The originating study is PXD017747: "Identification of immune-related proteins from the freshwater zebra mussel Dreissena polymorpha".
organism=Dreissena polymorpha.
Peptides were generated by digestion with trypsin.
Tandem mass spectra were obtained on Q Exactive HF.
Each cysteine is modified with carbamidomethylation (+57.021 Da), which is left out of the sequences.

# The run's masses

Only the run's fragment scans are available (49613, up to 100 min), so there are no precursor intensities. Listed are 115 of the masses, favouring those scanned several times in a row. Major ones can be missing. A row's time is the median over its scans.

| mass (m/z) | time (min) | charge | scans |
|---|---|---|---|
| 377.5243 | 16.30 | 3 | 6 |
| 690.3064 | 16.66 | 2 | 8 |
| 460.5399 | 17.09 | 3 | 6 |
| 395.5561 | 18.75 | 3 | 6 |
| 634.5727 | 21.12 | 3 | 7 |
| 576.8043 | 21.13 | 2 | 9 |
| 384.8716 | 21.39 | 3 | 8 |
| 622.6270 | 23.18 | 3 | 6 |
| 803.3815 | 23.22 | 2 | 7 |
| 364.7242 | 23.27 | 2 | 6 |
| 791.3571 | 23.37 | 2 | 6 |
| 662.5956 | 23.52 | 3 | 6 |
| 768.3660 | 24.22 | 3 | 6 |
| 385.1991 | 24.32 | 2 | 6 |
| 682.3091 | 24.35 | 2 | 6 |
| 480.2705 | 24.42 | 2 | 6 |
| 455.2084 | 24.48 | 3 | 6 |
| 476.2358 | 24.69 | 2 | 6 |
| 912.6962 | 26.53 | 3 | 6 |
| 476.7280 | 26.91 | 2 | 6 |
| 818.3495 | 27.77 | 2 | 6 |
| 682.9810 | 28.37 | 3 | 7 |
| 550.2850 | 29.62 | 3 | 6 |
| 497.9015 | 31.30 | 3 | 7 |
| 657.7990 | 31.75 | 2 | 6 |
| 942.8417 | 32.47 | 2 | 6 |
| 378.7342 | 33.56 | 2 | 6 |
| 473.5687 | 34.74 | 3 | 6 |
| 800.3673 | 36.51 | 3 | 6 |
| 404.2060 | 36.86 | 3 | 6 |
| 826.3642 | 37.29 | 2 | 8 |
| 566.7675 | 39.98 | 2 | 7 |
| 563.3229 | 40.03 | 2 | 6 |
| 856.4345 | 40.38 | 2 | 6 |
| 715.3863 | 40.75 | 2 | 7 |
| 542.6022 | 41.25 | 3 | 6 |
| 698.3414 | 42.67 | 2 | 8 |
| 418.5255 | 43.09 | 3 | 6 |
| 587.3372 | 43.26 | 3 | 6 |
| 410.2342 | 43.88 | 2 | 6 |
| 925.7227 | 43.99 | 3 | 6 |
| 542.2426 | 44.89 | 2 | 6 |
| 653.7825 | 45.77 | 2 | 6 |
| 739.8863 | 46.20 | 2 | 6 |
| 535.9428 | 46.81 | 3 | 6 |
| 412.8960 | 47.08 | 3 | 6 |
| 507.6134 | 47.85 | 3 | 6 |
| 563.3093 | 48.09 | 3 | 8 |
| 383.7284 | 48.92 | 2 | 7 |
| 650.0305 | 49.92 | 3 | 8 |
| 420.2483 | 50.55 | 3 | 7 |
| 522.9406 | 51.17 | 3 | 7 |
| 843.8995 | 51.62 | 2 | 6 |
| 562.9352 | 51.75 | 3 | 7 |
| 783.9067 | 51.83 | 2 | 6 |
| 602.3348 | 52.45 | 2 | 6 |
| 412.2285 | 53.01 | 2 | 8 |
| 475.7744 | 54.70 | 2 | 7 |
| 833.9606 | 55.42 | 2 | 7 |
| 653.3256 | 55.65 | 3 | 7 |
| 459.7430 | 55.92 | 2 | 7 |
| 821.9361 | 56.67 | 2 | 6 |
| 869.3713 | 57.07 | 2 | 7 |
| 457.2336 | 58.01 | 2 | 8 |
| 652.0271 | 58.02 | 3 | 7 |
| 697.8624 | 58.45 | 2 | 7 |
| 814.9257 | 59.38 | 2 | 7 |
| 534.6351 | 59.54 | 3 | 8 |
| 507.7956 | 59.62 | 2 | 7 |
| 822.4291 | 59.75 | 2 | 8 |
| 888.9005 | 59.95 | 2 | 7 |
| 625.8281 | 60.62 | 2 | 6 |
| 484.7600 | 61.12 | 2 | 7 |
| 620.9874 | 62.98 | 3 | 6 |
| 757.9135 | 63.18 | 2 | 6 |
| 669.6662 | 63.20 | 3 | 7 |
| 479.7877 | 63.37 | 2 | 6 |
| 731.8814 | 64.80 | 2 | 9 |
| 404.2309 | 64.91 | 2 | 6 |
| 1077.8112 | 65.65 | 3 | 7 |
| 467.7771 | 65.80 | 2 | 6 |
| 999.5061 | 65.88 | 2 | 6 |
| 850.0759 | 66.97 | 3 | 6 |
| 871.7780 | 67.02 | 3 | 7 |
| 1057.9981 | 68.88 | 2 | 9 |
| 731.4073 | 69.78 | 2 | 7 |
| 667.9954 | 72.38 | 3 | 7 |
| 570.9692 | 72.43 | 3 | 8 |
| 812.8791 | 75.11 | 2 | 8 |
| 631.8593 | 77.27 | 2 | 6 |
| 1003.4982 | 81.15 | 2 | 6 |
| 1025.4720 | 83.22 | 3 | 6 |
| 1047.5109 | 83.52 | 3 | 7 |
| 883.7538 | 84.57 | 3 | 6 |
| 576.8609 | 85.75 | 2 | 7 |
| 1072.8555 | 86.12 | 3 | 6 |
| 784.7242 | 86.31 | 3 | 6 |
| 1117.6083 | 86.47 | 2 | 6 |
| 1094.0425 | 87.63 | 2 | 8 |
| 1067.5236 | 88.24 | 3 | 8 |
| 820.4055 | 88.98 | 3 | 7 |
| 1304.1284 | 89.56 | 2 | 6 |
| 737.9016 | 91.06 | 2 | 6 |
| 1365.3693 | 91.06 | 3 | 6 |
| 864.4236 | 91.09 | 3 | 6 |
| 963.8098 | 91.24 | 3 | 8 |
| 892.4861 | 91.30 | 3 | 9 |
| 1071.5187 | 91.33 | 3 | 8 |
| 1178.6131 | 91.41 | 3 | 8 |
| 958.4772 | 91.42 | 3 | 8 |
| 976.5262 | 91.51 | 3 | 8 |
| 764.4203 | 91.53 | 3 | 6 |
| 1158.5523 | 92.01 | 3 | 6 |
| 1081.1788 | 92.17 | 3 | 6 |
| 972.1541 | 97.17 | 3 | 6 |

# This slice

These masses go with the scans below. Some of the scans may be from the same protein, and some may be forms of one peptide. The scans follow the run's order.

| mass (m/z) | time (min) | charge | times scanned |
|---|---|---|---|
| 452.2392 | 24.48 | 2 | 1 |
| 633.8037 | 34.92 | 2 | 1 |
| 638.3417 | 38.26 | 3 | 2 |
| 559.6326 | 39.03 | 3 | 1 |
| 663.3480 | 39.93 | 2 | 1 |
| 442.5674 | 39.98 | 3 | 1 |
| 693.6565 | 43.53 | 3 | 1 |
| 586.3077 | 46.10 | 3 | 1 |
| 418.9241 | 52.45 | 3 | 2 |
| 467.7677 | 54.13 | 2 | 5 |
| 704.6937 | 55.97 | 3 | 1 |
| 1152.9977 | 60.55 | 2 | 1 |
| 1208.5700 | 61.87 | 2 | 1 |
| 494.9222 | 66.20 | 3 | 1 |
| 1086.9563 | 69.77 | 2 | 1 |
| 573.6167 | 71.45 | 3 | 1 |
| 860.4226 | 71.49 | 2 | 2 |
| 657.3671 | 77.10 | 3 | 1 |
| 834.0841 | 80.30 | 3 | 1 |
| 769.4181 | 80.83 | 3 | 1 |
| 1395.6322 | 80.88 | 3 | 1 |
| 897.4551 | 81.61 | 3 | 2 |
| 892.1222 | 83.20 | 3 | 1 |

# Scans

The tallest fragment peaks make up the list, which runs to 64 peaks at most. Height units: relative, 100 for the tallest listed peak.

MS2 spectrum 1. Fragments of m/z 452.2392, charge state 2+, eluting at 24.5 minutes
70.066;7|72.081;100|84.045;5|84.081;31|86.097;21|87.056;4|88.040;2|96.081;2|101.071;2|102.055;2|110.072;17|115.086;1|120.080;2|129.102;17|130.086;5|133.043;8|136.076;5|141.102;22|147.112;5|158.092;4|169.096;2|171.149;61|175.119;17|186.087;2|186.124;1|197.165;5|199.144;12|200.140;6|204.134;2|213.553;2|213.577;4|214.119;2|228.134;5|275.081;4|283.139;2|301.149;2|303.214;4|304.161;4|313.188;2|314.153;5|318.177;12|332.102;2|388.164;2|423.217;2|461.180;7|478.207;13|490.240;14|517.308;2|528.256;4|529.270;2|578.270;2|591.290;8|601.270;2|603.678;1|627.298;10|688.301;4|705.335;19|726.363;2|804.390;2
Peptide candidates:
1. VVNLCNGK	99%
Protein: SUEL-type lectin domain-containing protein (DPMN_096339, A0A9D4L9P8)
Fragment matches:
147.11	y1 +K
204.13	y2 +G
318.18	y3 +N
478.21	y4 +C
591.29	y5 +L
705.34	y6 +N
199.14	b2 +VV
313.19	b3 +N
129.10	y1-H2O
130.09	y1-NH3
186.12	y2-H2O
301.15	y3-NH3
461.18	y4-NH3
688.30	y6-NH3
171.15	a2
200.14	int NL-CO
214.12	int VN
228.13	int NL
275.08	int CN
332.10	int CNG
388.16	int NLC
72.08	immonium V
84.08	immonium K-NH3
86.10	immonium L/I
87.06	immonium N
133.04	immonium C(cam)

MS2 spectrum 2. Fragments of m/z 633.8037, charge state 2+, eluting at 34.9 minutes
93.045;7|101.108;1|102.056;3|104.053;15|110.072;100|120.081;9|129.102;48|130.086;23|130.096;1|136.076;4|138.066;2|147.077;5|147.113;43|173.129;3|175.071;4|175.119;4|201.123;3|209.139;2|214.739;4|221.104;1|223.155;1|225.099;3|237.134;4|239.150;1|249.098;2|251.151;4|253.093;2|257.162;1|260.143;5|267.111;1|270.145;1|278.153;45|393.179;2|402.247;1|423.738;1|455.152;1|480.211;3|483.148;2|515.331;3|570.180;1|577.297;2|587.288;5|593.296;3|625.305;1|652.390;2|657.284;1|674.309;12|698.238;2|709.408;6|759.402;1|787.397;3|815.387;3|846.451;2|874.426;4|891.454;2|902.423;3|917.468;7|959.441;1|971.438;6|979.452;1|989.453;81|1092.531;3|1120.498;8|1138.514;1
Peptide candidates:
1. SSIDRDISDMK	99%
Protein: SUEL-type lectin domain-containing protein (DPMN_096339, A0A9D4L9P8)
Fragment matches:
147.11	y1 +K
278.15	y2 +M
393.18	y3 +D
480.21	y4 +S
593.30	y5 +I
979.45	y8 +DRD
1092.53	y9 +I
175.07	b2 +SS
674.31	b6
787.40	b7 +I
874.43	b8 +S
989.45	b9 +D
1120.50	b10 +M
129.10	y1-H2O
130.09	y1-NH3
260.14	y2-H2O
270.15	b3-H2O
657.28	b6-NH3
971.44	b9-H2O
147.08	a2
759.40	a7
173.13	int SI-CO
201.12	int SI
101.11	immonium K
104.05	immonium M

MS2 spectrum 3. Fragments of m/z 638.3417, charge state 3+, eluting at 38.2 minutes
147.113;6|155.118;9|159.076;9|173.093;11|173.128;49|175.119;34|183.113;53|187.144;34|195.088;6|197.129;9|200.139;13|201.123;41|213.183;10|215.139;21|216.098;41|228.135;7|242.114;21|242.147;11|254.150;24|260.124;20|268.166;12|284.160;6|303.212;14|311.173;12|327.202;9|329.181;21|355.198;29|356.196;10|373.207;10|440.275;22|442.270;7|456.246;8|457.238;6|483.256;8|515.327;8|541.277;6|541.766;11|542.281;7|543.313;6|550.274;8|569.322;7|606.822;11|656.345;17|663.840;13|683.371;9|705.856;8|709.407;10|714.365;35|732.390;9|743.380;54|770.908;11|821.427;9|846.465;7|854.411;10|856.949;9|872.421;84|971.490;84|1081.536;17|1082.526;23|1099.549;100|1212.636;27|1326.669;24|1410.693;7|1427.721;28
Peptide candidates:
1. LSATITNIQVESSEHKR	99%
Protein: SUEL-type lectin domain-containing protein (DPMN_096339, A0A9D4L9P8)
Fragment matches:
175.12	y1 +R
303.21	y2 +K
440.28	y3 +H
569.32	y4 +E
656.35	y5 +S
743.38	y6 +S
872.42	y7 +E
971.49	y8 +V
1099.55	y9 +Q
550.27	y9++
1212.64	y10 +I
606.82	y10++
1326.67	y11 +N
663.84	y11++
1427.72	y12 +T
714.37	y12++
770.91	y13++ +I
821.43	y14++ +T
856.95	y15++ +A
201.12	b2 +LS
373.21	b4 +AT
854.41	y7-H2O
1081.54	y9-H2O
1082.53	y9-NH3
541.28	y9-H2O++
541.77	y9-NH3++
1410.69	y12-NH3
705.86	y12-NH3++
183.11	b2-H2O
254.15	b3-H2O
355.20	b4-H2O
683.37	b7-H2O
173.13	a2
159.08	int SA
173.09	int AT
187.14	int TI-CO
197.13	int TI-H2O
200.14	int NI-CO
215.14	int TI
216.10	int TN
228.14	int NI
242.11	int SAT-H2O
242.15	int IQ
260.12	int SAT
311.17	int ITN-H2O
329.18	int ITN
457.24	int TNIQ

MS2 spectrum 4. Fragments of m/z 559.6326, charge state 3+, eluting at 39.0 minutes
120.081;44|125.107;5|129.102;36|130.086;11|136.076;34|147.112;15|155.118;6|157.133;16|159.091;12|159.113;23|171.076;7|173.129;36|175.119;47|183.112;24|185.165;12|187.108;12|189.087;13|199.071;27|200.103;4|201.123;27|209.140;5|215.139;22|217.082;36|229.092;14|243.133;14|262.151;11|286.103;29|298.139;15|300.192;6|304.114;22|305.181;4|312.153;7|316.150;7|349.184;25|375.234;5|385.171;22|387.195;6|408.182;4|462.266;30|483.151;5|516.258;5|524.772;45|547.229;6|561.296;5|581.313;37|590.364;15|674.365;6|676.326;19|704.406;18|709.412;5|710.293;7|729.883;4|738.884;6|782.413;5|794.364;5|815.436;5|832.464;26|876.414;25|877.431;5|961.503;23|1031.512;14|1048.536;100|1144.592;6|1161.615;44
Peptide candidates:
1. LSESVISEQNKLSSR	99%
Protein: SUEL-type lectin domain-containing protein (DPMN_096339, A0A9D4L9P8)
Fragment matches:
175.12	y1 +R
262.15	y2 +S
349.18	y3 +S
462.27	y4 +L
590.36	y5 +K
704.41	y6 +N
832.46	y7 +Q
961.50	y8 +E
1048.54	y9 +S
524.77	y9++
1161.62	y10 +I
581.31	y10++
674.37	y12++ +SV
738.88	y13++ +E
201.12	b2 +LS
815.44	y7-NH3
1031.51	y9-NH3
1144.59	y10-NH3
729.88	y13-H2O++
183.11	b2-H2O
312.15	b3-H2O
173.13	a2
159.11	int SV-CO
187.11	int SV
189.09	int SE-CO
199.07	int SE-H2O
217.08	int SE
286.10	int SES-H2O
298.14	int ESV-H2O
300.19	int SVI
304.11	int SES
316.15	int ESV

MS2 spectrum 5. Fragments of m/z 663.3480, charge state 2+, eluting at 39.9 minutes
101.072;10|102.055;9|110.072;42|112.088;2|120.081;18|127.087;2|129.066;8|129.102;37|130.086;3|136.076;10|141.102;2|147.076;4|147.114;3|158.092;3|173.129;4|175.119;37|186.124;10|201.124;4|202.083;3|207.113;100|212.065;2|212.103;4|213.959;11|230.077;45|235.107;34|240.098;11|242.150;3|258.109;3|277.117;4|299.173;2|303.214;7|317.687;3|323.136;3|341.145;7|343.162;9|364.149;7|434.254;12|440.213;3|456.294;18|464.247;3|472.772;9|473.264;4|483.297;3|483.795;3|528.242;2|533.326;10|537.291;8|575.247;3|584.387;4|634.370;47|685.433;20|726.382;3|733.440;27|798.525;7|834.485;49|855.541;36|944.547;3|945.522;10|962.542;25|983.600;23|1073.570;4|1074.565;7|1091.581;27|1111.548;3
Peptide candidates:
1. SFEQTVTVMKR	99%
Protein: SUEL-type lectin domain-containing protein (DPMN_096339, A0A9D4L9P8)
Fragment matches:
175.12	y1 +R
303.21	y2 +K
434.25	y3 +M
533.33	y4 +V
634.37	y5 +T
317.69	y5++
733.44	y6 +V
834.49	y7 +T
962.54	y8 +Q
1091.58	y9 +E
235.11	b2 +SF
364.15	b3 +E
158.09	y1-NH3
945.52	y8-NH3
472.77	y8-H2O++
473.26	y8-NH3++
1073.57	y9-H2O
1074.57	y9-NH3
537.29	y9-H2O++
575.25	b5-H2O
207.11	a2
173.13	int TV-CO
201.12	int TV
240.10	int EQ-H2O
258.11	int EQ
277.12	int FE
101.07	immonium Q
102.06	immonium E
112.09	immonium R-NH3
120.08	immonium F

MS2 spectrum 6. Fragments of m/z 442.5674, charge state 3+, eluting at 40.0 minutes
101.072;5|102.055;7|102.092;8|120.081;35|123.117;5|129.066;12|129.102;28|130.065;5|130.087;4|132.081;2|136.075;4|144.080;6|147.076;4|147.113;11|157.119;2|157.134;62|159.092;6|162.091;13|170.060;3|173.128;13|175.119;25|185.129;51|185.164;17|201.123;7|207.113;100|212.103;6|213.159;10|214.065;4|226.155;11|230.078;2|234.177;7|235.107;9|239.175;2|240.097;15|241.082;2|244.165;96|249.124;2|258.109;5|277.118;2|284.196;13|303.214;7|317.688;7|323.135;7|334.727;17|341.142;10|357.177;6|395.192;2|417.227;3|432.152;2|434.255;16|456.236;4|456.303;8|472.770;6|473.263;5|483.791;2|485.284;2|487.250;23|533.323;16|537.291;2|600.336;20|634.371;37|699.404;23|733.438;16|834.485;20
The same neutral mass as scan 5, in a different charge state and at about the same time. Shared peaks include scan 5's y1, y2, y3, y4, y5, y5++, y6 and y7.
Peptide candidates:
1. SFEQTVTVMKR	99%
Protein: SUEL-type lectin domain-containing protein (DPMN_096339, A0A9D4L9P8)
Fragment matches:
175.12	y1 +R
303.21	y2 +K
434.26	y3 +M
533.32	y4 +V
634.37	y5 +T
317.69	y5++
733.44	y6 +V
834.49	y7 +T
235.11	b2 +SF
417.23	y3-NH3
472.77	y8-H2O++
473.26	y8-NH3++
537.29	y9-H2O++
207.11	a2
101.07	immonium Q
102.06	immonium E
120.08	immonium F

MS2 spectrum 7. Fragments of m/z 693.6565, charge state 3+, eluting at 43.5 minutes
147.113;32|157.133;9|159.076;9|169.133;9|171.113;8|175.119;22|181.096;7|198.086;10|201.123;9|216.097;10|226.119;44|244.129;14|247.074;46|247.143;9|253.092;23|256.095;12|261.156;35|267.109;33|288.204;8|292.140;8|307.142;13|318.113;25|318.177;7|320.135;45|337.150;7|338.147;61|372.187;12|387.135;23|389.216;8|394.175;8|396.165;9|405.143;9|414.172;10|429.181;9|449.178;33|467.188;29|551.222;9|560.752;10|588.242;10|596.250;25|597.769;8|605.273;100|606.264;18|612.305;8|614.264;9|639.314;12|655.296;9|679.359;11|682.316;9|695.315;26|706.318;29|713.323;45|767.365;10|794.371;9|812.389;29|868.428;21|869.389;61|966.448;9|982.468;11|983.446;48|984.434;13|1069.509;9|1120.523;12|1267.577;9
Peptide candidates:
1. EAHEFVVFHDTQSYQNK	99%
Protein: MACPF domain-containing protein (DPMN_076564, A0A9D3YNB1)
Fragment matches:
147.11	y1 +K
261.16	y2 +N
389.22	y3 +Q
639.31	y5 +SY
767.37	y6 +Q
868.43	y7 +T
983.45	y8 +D
1120.52	y9 +H
560.75	y9++
1267.58	y10 +F
338.15	b3 +EAH
467.19	b4 +E
614.26	b5 +F
713.32	b6 +V
812.39	b7 +V
244.13	y2-NH3
372.19	y3-NH3
966.45	y16-H2O++
320.14	b3-H2O
449.18	b4-H2O
596.25	b5-H2O
695.32	b6-H2O
794.37	b7-H2O
198.09	int QS-H2O
216.10	int QS
247.14	int FV
253.09	int HD
267.11	int HE

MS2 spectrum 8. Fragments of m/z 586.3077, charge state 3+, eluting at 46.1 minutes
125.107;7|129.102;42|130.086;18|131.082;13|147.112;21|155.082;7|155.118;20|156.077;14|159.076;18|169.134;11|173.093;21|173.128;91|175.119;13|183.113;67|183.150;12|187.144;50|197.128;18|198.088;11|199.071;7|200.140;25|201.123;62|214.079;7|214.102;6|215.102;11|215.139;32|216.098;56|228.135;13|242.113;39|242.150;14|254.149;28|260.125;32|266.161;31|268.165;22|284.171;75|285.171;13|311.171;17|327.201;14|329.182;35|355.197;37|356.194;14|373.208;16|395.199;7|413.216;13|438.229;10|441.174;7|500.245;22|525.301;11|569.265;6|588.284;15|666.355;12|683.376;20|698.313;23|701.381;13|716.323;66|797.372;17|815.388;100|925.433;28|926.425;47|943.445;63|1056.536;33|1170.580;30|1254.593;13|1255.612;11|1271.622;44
Compared with scan 3, this peptide measures about 156.10 Da lighter. Shared peaks include scan 3's b2 and b4. Shifted by that mass: scan 3's y2 to 147.11 (y1 here), y3 to 284.17 (y2 here), y4 to 413.22 (y3 here), y5 to 500.25 (y4 here), y7 to 716.32 (y6 here).
Peptide candidates:
1. LSATITNIQVESSEHK	99%
Protein: SUEL-type lectin domain-containing protein (DPMN_096339, A0A9D4L9P8)
Fragment matches:
147.11	y1 +K
284.17	y2 +H
413.22	y3 +E
500.25	y4 +S
716.32	y6 +ES
815.39	y7 +V
943.45	y8 +Q
1056.54	y9 +I
1170.58	y10 +N
1271.62	y11 +T
201.12	b2 +LS
373.21	b4 +AT
701.38	b7 +ITN
129.10	y1-H2O
130.09	y1-NH3
266.16	y2-H2O
395.20	y3-H2O
242.11	y4-NH3++
569.27	y5-H2O
698.31	y6-H2O
797.37	y7-H2O
925.43	y8-H2O
926.43	y8-NH3
1254.59	y11-NH3
183.11	b2-H2O
254.15	b3-H2O
355.20	b4-H2O
683.38	b7-H2O
173.13	a2
131.08	int SA-CO
155.08	int AT-H2O
159.08	int SA
173.09	int AT
187.14	int TI-CO
197.13	int TI-H2O
198.09	int TN-H2O
200.14	int NI-CO
215.14	int TI
216.10	int TN
228.14	int NI
242.15	int IQ
260.13	int SAT
311.17	int ITN-H2O
329.18	int ITN
356.19	int NIQ
441.17	int SSEH

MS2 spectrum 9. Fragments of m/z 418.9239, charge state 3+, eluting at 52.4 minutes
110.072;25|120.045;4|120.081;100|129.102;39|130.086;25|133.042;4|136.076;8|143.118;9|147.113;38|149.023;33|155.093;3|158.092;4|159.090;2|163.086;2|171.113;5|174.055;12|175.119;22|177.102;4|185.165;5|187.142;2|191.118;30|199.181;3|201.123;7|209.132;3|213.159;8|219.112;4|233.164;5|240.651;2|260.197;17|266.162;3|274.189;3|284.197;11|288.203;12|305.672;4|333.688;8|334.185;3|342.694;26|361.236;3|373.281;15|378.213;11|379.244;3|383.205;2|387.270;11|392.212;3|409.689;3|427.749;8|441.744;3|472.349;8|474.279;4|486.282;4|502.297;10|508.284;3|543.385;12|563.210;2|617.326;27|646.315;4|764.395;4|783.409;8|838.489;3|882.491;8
Peptide candidates:
1. HKLEGFAVLLK	99%
Protein: UspA domain-containing protein (DPMN_016795, A0A9D4S5V4)
Fragment matches:
147.11	y1 +K
260.20	y2 +L
373.28	y3 +L
187.14	y3++
472.35	y4 +V
543.39	y5 +A
266.16	b2 +HK
379.24	b3 +L
508.28	b4 +E
783.41	b7 +GFA
392.21	b7++
882.49	b8 +V
441.74	b8++
129.10	y1-H2O
130.09	y1-NH3
361.24	b3-H2O
383.21	b7-H2O++
143.12	int AV-CO
171.11	int AV
185.17	int VL-CO
191.12	int FA-CO
213.16	int VL
219.11	int FA
284.20	int AVL
110.07	immonium H
120.08	immonium F

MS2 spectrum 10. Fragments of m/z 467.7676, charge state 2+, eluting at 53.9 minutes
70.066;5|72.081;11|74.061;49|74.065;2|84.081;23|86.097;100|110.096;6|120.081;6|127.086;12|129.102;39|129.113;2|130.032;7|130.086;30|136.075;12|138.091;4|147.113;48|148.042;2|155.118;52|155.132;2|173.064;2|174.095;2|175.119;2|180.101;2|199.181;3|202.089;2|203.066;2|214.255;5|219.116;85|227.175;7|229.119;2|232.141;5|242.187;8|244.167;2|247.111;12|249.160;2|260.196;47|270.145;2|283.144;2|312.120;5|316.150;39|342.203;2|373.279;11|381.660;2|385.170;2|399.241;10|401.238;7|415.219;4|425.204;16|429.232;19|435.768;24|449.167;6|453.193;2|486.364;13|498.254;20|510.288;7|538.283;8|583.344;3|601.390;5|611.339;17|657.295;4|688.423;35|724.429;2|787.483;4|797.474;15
Peptide candidates:
1. SM(ox)VDILLK	70%
2. M(ox)SN(deam)VLLLK	5%
Fragment matches, assuming the first:
147.11	y1 +K
260.20	y2 +L
373.28	y3 +L
486.36	y4 +I
601.39	y5 +D
449.17	b4
129.10	y1-H2O
130.09	y1-NH3
242.19	y2-H2O
270.15	b3-CH4SO
385.17	b4-CH4SO
498.25	b5-CH4SO
611.34	b6-CH4SO
435.77	precursor-CH4SO++
342.20	int DIL
72.08	immonium V
84.08	immonium K-NH3
86.10	immonium L/I

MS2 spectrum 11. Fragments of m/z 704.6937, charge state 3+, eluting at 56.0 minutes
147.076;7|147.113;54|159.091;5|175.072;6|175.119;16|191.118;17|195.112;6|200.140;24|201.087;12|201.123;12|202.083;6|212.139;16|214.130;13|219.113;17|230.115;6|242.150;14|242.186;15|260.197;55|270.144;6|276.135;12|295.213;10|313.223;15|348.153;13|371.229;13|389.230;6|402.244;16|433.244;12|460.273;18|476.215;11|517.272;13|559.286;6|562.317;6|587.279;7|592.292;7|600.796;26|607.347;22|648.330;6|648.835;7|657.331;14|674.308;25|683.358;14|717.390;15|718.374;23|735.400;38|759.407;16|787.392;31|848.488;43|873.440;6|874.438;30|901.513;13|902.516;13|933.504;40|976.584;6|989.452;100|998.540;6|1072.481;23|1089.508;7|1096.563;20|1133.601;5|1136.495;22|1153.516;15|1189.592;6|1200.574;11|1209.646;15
Against scan 2, the neutral mass is about 845.47 Da heavier. Shared peaks include that scan's b2, b6, b7, b8, b9 and y1.
Peptide candidates:
1. SSIDRDISDM(ox)KIQFAELK	99%
Protein: SUEL-type lectin domain-containing protein (DPMN_096339, A0A9D4L9P8)
Fragment matches:
147.11	y1 +K
260.20	y2 +L
460.27	y4 +AE
607.35	y5 +F
735.40	y6 +Q
848.49	y7 +I
976.58	y8 +K
562.32	y9++ +M(ox)
175.07	b2 +SS
559.29	b5 +IDR
674.31	b6 +D
787.39	b7 +I
874.44	b8 +S
989.45	b9 +D
1136.50	b10 +M(ox)
242.19	y2-H2O
371.23	y3-H2O
717.39	y6-H2O
718.37	y6-NH3
270.14	b3-H2O
147.08	a2
683.36	precursor-CH4SO+++
191.12	int FA-CO
201.09	int AE
201.12	int SI
219.11	int FA
242.15	int IQ
276.14	int M(ox)K
348.15	int FAE
476.22	int QFAE

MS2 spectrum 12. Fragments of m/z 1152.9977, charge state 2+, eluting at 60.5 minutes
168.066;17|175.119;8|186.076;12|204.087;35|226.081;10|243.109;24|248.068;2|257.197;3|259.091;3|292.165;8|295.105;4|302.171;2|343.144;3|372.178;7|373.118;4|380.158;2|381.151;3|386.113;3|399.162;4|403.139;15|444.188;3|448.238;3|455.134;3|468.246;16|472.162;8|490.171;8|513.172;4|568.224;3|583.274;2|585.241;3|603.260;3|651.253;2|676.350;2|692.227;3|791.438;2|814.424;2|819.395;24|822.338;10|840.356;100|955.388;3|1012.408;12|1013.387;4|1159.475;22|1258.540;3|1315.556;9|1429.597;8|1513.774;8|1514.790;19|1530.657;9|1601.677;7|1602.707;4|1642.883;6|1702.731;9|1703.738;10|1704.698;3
Peptide candidates:
1. NQCSITATNGVFGDPCDGTYK	99%
Protein: SUEL-type lectin domain-containing protein (DPMN_096339, A0A9D4L9P8)
Fragment matches:
468.25	y4
583.27	y5 +D
840.36	y7 +PC
955.39	y8 +D
1012.41	y9 +G
1159.48	y10 +F
1258.54	y11 +V
1315.56	y12 +G
1429.60	y13 +N
1530.66	y14 +T
1601.68	y15 +A
1702.73	y16 +T
243.11	b2 +NQ
403.14	b3 +C
490.17	b4 +S
603.26	b5 +I
292.17	y2-H2O
822.34	y7-H2O
226.08	b2-NH3
386.11	b3-NH3
472.16	b4-H2O
585.24	b5-H2O
1704.70	b16-H2O
248.07	int CS
302.17	int SIT
373.12	int DPC
1703.74	y16 iso1

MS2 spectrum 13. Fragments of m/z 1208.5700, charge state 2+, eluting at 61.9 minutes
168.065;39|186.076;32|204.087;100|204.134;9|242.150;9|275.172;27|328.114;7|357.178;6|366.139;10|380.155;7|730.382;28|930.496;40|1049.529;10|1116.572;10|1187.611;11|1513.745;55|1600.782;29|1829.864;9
Peptide candidates:
1. LQDTETQSPDNAWSLNNNIAGK	99%
Protein: MACPF domain-containing protein (DPMN_076564, A0A9D3YNB1)
Fragment matches:
204.13	y2 +GK
275.17	y3 +A
730.38	y7
930.50	y9 +SL
1116.57	y10 +W
1187.61	y11 +A
1513.75	y14 +PDN
1600.78	y15 +S
1829.86	y17 +TQ
242.15	b2 +LQ
357.18	b3 +D

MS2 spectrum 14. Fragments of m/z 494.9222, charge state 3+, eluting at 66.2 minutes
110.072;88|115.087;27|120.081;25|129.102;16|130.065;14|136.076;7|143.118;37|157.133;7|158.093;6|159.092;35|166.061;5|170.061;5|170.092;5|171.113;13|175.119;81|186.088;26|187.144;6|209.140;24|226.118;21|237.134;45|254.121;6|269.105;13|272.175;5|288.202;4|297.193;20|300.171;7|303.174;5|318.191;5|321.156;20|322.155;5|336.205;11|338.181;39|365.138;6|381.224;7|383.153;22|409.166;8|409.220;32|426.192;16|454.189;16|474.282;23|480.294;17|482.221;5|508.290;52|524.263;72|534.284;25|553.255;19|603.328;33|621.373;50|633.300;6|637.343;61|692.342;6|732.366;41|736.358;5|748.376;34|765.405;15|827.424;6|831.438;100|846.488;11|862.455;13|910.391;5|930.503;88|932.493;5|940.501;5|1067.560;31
Peptide candidates:
1. VANMHVVEEWLR	99%
Protein: MACPF domain-containing protein (DPMN_076564, A0A9D3YNB1)
Fragment matches:
175.12	y1 +R
288.20	y2 +L
474.28	y3 +W
603.33	y4 +E
732.37	y5 +E
831.44	y6 +V
930.50	y7 +V
1067.56	y8 +H
534.28	y8++
692.34	y11++ +ANM
171.11	b2 +VA
553.26	b5 +NMH
158.09	y1-NH3
143.12	a2
186.09	int AN
209.14	int HV-CO
237.13	int HV
269.11	int MH
272.18	int WL-CO
300.17	int WL
336.21	int HVV
454.19	int ANMH
482.22	int NMHV
110.07	immonium H
159.09	immonium W
Looks chimeric with: ATVHVLPQLWYR [z=3] - y2 338.18, b4 409.22, b5 508.29, y3 524.26, b6 621.37, y4 637.34, y5 765.41, b8 846.49, y6 862.46

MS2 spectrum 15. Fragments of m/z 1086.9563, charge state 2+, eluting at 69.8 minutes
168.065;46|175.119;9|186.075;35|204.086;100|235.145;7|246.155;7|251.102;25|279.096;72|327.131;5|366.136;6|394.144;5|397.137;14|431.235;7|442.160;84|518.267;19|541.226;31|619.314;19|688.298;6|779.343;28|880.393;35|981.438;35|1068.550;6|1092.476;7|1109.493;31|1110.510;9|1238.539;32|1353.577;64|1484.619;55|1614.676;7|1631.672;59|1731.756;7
Peptide candidates:
1. DYYVFMDEQTTCTSGQAR selected as M+1	99%
Protein: MACPF domain-containing protein (DPMN_076564, A0A9D3YNB1)
Fragment matches:
175.12	y1 +R
246.16	y2 +A
431.24	y4 +GQ
518.27	y5 +S
619.31	y6 +T
779.34	y7 +C
880.39	y8 +T
981.44	y9 +T
1109.49	y10 +Q
1238.54	y11 +E
1353.58	y12 +D
1484.62	y13 +M
1631.67	y14 +F
279.10	b2 +DY
442.16	b3 +Y
541.23	b4 +V
688.30	b5 +F
1092.48	y10-NH3
251.10	a2
327.13	int YY
394.14	int FMD

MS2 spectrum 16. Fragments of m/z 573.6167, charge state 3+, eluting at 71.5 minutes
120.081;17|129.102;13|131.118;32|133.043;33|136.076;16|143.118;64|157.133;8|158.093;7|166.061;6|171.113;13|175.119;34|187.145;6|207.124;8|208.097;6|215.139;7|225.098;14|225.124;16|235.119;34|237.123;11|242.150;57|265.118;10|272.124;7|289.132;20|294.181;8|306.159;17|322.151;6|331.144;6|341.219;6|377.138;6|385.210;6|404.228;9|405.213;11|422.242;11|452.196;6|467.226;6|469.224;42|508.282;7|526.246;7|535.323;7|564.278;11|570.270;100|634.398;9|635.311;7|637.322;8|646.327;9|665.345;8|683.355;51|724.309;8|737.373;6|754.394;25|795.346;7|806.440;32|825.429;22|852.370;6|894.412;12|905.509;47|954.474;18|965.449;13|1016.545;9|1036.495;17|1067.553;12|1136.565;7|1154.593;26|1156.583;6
Peptide candidates:
1. GLCPHSIEAALTYMR	99%
Protein: MACPF domain-containing protein (DPMN_076564, A0A9D3YNB1)
Fragment matches:
175.12	y1 +R
306.16	y2 +M
469.22	y3 +Y
235.12	y3++
570.27	y4 +T
683.36	y5 +L
754.39	y6 +A
825.43	y7 +A
954.47	y8 +E
1067.55	y9 +I
1154.59	y10 +S
646.33	y11++ +H
171.11	b2 +GL
331.14	b3 +C
894.41	b8
965.45	b9 +A
1036.50	b10 +A
158.09	y1-NH3
289.13	y2-NH3
452.20	y3-NH3
665.35	y5-H2O
737.37	y6-NH3
1136.57	y10-H2O
637.32	y11-H2O++
143.12	a2
187.15	int LT-CO
215.14	int LT
225.10	int HS
237.12	int TY-CO
265.12	int TY
272.12	int EAA
322.15	int PHS
385.21	int IEAA
467.23	int HSIE
564.28	int PHSIE
635.31	int PHSIEA
133.04	immonium C(cam)
136.08	immonium Y

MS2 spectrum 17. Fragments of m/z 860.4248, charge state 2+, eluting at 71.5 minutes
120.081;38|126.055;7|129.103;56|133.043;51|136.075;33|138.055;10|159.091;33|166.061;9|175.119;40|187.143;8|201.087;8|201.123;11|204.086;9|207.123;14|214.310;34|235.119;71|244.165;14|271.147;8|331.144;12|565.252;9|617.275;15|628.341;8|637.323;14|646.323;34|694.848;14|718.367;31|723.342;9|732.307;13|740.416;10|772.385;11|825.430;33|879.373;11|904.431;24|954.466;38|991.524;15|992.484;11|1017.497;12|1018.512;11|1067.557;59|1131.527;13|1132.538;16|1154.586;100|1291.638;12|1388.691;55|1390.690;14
Peptide candidates:
1. GLCPHSIEAALTYMR selected as M+1	99%
Protein: MACPF domain-containing protein (DPMN_076564, A0A9D3YNB1)
Fragment matches:
175.12	y1 +R
825.43	y7
954.47	y8 +E
1067.56	y9 +I
1154.59	y10 +S
1291.64	y11 +H
646.32	y11++
1388.69	y12 +P
694.85	y12++
331.14	b3 +GLC
565.25	b5 +PH
637.32	y11-H2O++
201.09	int EA
201.12	int SI
207.12	int PH-CO
235.12	int PH
133.04	immonium C(cam)
136.08	immonium Y

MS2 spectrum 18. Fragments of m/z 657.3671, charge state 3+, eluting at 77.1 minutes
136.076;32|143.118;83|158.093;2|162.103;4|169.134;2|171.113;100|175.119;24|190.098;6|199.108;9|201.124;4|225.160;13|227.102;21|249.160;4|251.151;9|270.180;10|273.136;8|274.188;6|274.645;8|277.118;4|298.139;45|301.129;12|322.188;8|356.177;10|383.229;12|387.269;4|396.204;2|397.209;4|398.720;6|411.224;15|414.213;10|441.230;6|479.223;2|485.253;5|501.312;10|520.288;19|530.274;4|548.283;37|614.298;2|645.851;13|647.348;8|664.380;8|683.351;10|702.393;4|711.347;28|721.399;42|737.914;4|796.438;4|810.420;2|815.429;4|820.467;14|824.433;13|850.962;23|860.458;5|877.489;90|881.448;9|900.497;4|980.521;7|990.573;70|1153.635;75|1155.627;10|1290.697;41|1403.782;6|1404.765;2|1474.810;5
Peptide candidates:
1. AVVPEALHYIGVGYNIVR	99%
Protein: MACPF domain-containing protein (DPMN_076564, A0A9D3YNB1)
Fragment matches:
175.12	y1 +R
274.19	y2 +V
387.27	y3 +I
501.31	y4 +N
664.38	y5 +Y
721.40	y6 +G
820.47	y7 +V
877.49	y8 +G
990.57	y9 +I
1153.64	y10 +Y
1290.70	y11 +H
645.85	y11++
1403.78	y12 +L
702.39	y12++
1474.81	y13 +A
737.91	y13++
850.96	y15++ +PE
900.50	y16++ +V
171.11	b2 +AV
270.18	b3 +V
980.52	b9
158.09	y1-NH3
647.35	y5-NH3
860.46	y8-NH3
143.12	a2
199.11	int PE-CO
227.10	int PE
251.15	int LH
273.14	int HY-CO
298.14	int PEA
301.13	int HY
322.19	int ALH
397.21	int VPEA
411.22	int PEAL
414.21	int LHY
485.25	int ALHY
548.28	int PEALH
711.35	int PEALHY
136.08	immonium Y

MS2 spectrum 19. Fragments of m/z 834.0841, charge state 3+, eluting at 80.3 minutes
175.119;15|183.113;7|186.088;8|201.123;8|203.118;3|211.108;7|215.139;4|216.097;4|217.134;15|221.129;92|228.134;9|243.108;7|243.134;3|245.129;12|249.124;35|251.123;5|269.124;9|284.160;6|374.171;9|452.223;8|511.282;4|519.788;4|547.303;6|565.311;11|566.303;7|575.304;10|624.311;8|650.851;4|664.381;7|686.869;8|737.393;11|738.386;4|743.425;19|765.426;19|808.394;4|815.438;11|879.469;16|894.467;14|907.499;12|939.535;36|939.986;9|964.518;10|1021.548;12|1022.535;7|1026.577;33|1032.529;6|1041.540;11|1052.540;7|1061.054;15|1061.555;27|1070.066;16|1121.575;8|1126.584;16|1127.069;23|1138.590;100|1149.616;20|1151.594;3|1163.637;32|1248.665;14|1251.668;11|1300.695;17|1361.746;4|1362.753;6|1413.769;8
Peptide candidates:
1. TFMGSVSDYVLHHSPVPVLVCR	99%
Protein: UspA domain-containing protein (DPMN_016795, A0A9D4S5V4)
Fragment matches:
175.12	y1 +R
547.30	y4 +LVC
743.43	y6 +PV
939.54	y8 +PV
1026.58	y9 +S
1163.64	y10 +H
1300.70	y11 +H
650.85	y11++
1413.77	y12 +L
1032.53	y18++
1061.05	y19++ +G
249.12	b2 +TF
1052.54	y19-NH3++
221.13	a2
284.16	int SPV
1061.56	y19++ iso1
Looks chimeric with: ANTLSHIGLNQVIPFETVIYNR [z=3] - b2 186.09, y3 452.22, y4 565.31, b6 624.31, y5 664.38, b7 737.39, y6 765.43, y7 894.47, b9 907.50, b10 1021.55, y8 1041.54, y9 1138.59, b12 1248.67, y10 1251.67

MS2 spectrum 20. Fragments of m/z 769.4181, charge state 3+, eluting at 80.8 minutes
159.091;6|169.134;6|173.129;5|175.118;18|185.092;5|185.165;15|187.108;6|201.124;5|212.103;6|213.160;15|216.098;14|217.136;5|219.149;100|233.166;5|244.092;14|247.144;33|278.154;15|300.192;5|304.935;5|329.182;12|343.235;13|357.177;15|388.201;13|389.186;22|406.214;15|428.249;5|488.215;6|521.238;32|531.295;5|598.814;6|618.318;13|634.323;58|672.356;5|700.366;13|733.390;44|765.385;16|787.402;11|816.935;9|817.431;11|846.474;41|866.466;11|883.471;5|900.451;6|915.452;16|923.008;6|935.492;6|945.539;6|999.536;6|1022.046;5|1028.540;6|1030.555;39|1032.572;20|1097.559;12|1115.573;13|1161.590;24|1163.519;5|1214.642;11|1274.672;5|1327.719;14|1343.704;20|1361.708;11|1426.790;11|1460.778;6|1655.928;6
Peptide candidates:
1. FVSQLVSRDELSVLVLDQMK	99%
Protein: SUEL-type lectin domain-containing protein (DPMN_096339, A0A9D4L9P8)
Fragment matches:
278.15	y2 +MK
406.21	y3 +Q
521.24	y4 +D
634.32	y5 +L
733.39	y6 +V
846.47	y7 +L
945.54	y8 +V
1032.57	y9 +S
816.94	y14++
866.47	y15++ +V
923.01	y16++ +L
1030.56	y18++ +SQ
247.14	b2 +FV
1161.59	b10
1274.67	b11 +L
1361.71	b12 +S
1460.78	b13 +V
388.20	y3-H2O
389.19	y3-NH3
1022.05	y18-NH3++
1343.70	b12-H2O
672.36	b12-H2O++
219.15	a2
173.13	int LS-CO
185.17	int LV-CO
187.11	int VS
201.12	int LS
213.16	int LV
216.10	int SQ
244.09	int DQ
300.19	int LVS
329.18	int SQL
357.18	int LDQ
428.25	int VSQL
488.22	int LDQM
817.43	y14++ iso1

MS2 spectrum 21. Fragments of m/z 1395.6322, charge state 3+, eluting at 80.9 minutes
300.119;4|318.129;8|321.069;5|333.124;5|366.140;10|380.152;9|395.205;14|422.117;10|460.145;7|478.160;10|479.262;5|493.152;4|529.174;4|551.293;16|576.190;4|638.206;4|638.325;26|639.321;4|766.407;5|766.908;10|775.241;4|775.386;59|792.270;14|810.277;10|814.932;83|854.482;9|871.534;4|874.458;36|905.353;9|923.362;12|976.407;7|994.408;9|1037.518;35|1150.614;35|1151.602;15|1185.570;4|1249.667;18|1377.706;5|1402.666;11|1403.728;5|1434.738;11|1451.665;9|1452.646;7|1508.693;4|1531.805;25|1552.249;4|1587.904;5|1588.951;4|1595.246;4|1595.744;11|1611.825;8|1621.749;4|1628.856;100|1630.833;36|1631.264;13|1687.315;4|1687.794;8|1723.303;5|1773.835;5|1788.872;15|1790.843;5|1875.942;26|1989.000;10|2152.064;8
Peptide candidates:
1. TDTCCTALASSIVCEGSSMYLSCPPGQVLYVHSGVYGR selected as M+2	99%
Protein: SUEL-type lectin domain-containing protein (DPMN_096339, A0A9D4L9P8)
Fragment matches:
395.21	y3 +YGR
551.29	y5 +GV
638.33	y6 +S
775.39	y7 +H
874.46	y8 +V
1037.52	y9 +Y
1150.61	y10 +L
1249.67	y11 +V
1434.74	y13 +GQ
1531.81	y14 +P
766.41	y14++
1628.86	y15 +P
814.93	y15++
1788.87	y16 +C
1875.94	y17 +S
1989.00	y18 +L
2152.06	y19 +Y
1185.57	y21++ +SM
1451.67	y26++
1595.25	y29++ +SSI
1687.32	y31++ +LA
318.13	b3 +TDT
478.16	b4 +C
810.28	b7 +CTA
923.36	b8 +L
994.41	b9 +A
1611.83	y15-NH3
1621.75	y30-H2O++
300.12	b3-H2O
460.15	b4-H2O
792.27	b7-H2O
905.35	b8-H2O
321.07	int CC
333.12	int CTA
422.12	int TCC
479.26	int PPGQV
493.15	int CCTA
766.91	y14++ iso1
1595.74	y29++ iso1

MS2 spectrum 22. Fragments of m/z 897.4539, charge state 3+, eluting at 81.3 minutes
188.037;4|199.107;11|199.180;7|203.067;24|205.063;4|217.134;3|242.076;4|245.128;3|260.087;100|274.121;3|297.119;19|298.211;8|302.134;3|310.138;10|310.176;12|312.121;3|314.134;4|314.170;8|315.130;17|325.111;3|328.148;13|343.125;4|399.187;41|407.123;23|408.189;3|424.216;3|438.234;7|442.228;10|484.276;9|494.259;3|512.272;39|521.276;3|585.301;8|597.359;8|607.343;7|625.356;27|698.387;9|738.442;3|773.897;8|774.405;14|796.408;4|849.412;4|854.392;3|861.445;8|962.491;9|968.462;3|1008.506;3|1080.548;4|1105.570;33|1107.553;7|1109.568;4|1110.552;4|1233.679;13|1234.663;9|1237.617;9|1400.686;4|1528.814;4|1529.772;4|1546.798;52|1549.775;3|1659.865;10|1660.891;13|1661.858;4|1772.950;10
Peptide candidates:
1. SDGM(ox)PTEAIILPTDKPFYLFQYK	99%
Protein: MACPF domain-containing protein (DPMN_076564, A0A9D3YNB1)
Fragment matches:
310.18	y2 +YK
438.23	y3 +Q
585.30	y4 +F
698.39	y5 +L
861.45	y6 +Y
1008.51	y7 +F
1105.57	y8 +P
1233.68	y9 +K
1546.80	y12 +PTD
773.90	y12++
1659.87	y13 +L
1772.95	y14 +I
203.07	b2 +SD
260.09	b3 +G
407.12	b4 +M(ox)
1529.77	y12-NH3
242.08	b3-H2O
343.13	b4-CH4SO
854.39	b9-CH4SO
199.11	int PT
205.06	int GM(ox)
217.13	int PF-CO
245.13	int PF
298.21	int AII
302.13	int TEA
310.14	int PTE-H2O
314.13	int PTD
314.17	int EAI
328.15	int PTE
399.19	int PTEA
408.19	int PFY
442.23	int PTDK
512.27	int PTEAI
521.28	int PFYL
625.36	int PTEAII
774.41	y12++ iso1

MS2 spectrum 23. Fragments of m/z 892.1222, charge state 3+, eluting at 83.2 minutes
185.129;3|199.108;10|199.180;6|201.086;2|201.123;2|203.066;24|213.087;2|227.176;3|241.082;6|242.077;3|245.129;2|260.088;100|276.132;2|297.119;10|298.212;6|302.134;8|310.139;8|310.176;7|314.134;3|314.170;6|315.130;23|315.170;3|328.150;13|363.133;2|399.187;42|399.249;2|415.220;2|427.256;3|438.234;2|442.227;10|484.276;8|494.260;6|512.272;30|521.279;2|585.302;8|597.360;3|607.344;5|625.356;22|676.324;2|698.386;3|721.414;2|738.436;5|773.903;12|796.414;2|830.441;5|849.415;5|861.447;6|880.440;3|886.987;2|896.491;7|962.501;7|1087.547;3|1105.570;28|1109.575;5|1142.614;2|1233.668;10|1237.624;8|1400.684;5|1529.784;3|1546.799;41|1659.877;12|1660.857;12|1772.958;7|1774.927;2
Compared with scan 22, this peptide measures about 16.00 Da lighter. Recurring here: scan 22's y5, y6, y8, y9, y12, y12++, y13 and y14.
Peptide candidates:
1. SDGMPTEAIILPTDKPFYLFQYK	99%
Protein: MACPF domain-containing protein (DPMN_076564, A0A9D3YNB1)
Fragment matches:
310.18	y2 +YK
438.23	y3 +Q
585.30	y4 +F
698.39	y5 +L
861.45	y6 +Y
1105.57	y8 +PF
1233.67	y9 +K
1546.80	y12 +PTD
773.90	y12++
1659.88	y13 +L
830.44	y13++
1772.96	y14 +I
886.99	y14++
1142.61	y19++
203.07	b2 +SD
260.09	b3 +G
242.08	b3-H2O
185.13	int AI
199.11	int PT
199.18	int II-CO
201.09	int EA
227.18	int II
245.13	int PF
276.13	int FQ
298.21	int AII
302.13	int TEA
310.14	int PTE-H2O
314.13	int PTD
314.17	int EAI
328.15	int PTE
399.19	int PTEA
415.22	int TEAI
427.26	int EAII
442.23	int PTDK
512.27	int PTEAI
521.28	int PFYL
625.36	int PTEAII

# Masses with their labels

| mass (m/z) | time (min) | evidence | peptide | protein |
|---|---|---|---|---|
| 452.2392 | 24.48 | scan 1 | VVNLCNGK | SUEL-type lectin domain-containing protein (A0A9D4L9P8) |
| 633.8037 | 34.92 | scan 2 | SSIDRDISDMK | SUEL-type lectin domain-containing protein (A0A9D4L9P8) |
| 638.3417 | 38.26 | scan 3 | LSATITNIQVESSEHKR | SUEL-type lectin domain-containing protein (A0A9D4L9P8) |
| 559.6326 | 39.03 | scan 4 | LSESVISEQNKLSSR | SUEL-type lectin domain-containing protein (A0A9D4L9P8) |
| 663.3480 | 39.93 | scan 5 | SFEQTVTVMKR | SUEL-type lectin domain-containing protein (A0A9D4L9P8) |
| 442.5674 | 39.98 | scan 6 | SFEQTVTVMKR | SUEL-type lectin domain-containing protein (A0A9D4L9P8) |
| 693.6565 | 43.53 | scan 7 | EAHEFVVFHDTQSYQNK | MACPF domain-containing protein (A0A9D3YNB1) |
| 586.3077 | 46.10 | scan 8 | LSATITNIQVESSEHK | SUEL-type lectin domain-containing protein (A0A9D4L9P8) |
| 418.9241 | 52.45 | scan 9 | HKLEGFAVLLK | UspA domain-containing protein (A0A9D4S5V4) |
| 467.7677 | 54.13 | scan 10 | SM(ox)VDILLK (uncertain) | - |
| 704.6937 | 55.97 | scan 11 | SSIDRDISDM(ox)KIQFAELK | SUEL-type lectin domain-containing protein (A0A9D4L9P8) |
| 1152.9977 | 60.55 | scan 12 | NQCSITATNGVFGDPCDGTYK | SUEL-type lectin domain-containing protein (A0A9D4L9P8) |
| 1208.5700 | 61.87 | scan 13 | LQDTETQSPDNAWSLNNNIAGK | MACPF domain-containing protein (A0A9D3YNB1) |
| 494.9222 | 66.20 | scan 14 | VANMHVVEEWLR | MACPF domain-containing protein (A0A9D3YNB1) |
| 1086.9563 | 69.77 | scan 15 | DYYVFMDEQTTCTSGQAR selected as M+1 | MACPF domain-containing protein (A0A9D3YNB1) |
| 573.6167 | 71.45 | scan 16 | GLCPHSIEAALTYMR | MACPF domain-containing protein (A0A9D3YNB1) |
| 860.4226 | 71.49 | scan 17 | GLCPHSIEAALTYMR selected as M+1 | MACPF domain-containing protein (A0A9D3YNB1) |
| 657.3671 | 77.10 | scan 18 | AVVPEALHYIGVGYNIVR | MACPF domain-containing protein (A0A9D3YNB1) |
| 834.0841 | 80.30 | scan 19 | TFMGSVSDYVLHHSPVPVLVCR | UspA domain-containing protein (A0A9D4S5V4) |
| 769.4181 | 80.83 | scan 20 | FVSQLVSRDELSVLVLDQMK | SUEL-type lectin domain-containing protein (A0A9D4L9P8) |
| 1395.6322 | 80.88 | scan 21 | TDTCCTALASSIVCEGSSMYLSCPPGQVLYVHSGVYGR selected as M+2 | SUEL-type lectin domain-containing protein (A0A9D4L9P8) |
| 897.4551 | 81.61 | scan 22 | SDGM(ox)PTEAIILPTDKPFYLFQYK | MACPF domain-containing protein (A0A9D3YNB1) |
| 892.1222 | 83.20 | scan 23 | SDGMPTEAIILPTDKPFYLFQYK | MACPF domain-containing protein (A0A9D3YNB1) |

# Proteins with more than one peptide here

- Scans 1, 2, 3, 4, 5, 6, 8, 11, 12, 20 and 21: 10 peptides of SUEL-type lectin domain-containing protein (DPMN_096339, A0A9D4L9P8). These scans cover residues 40-57, 112-128, 176-186, 201-220, 222-236, 268-305 and 332-360 of its 369 residues.
- Scans 7, 13, 14, 15, 16, 17, 18, 22 and 23: 7 peptides of MACPF domain-containing protein (DPMN_076564, A0A9D3YNB1). These scans cover residues 18-35, 81-97, 133-150, 301-315, 372-393, 474-496 and 503-514 of its 559 residues.
- Scans 9 and 19: 2 peptides of UspA domain-containing protein (DPMN_016795, A0A9D4S5V4). These scans cover residues 82-92 and 137-158 of its 165 residues.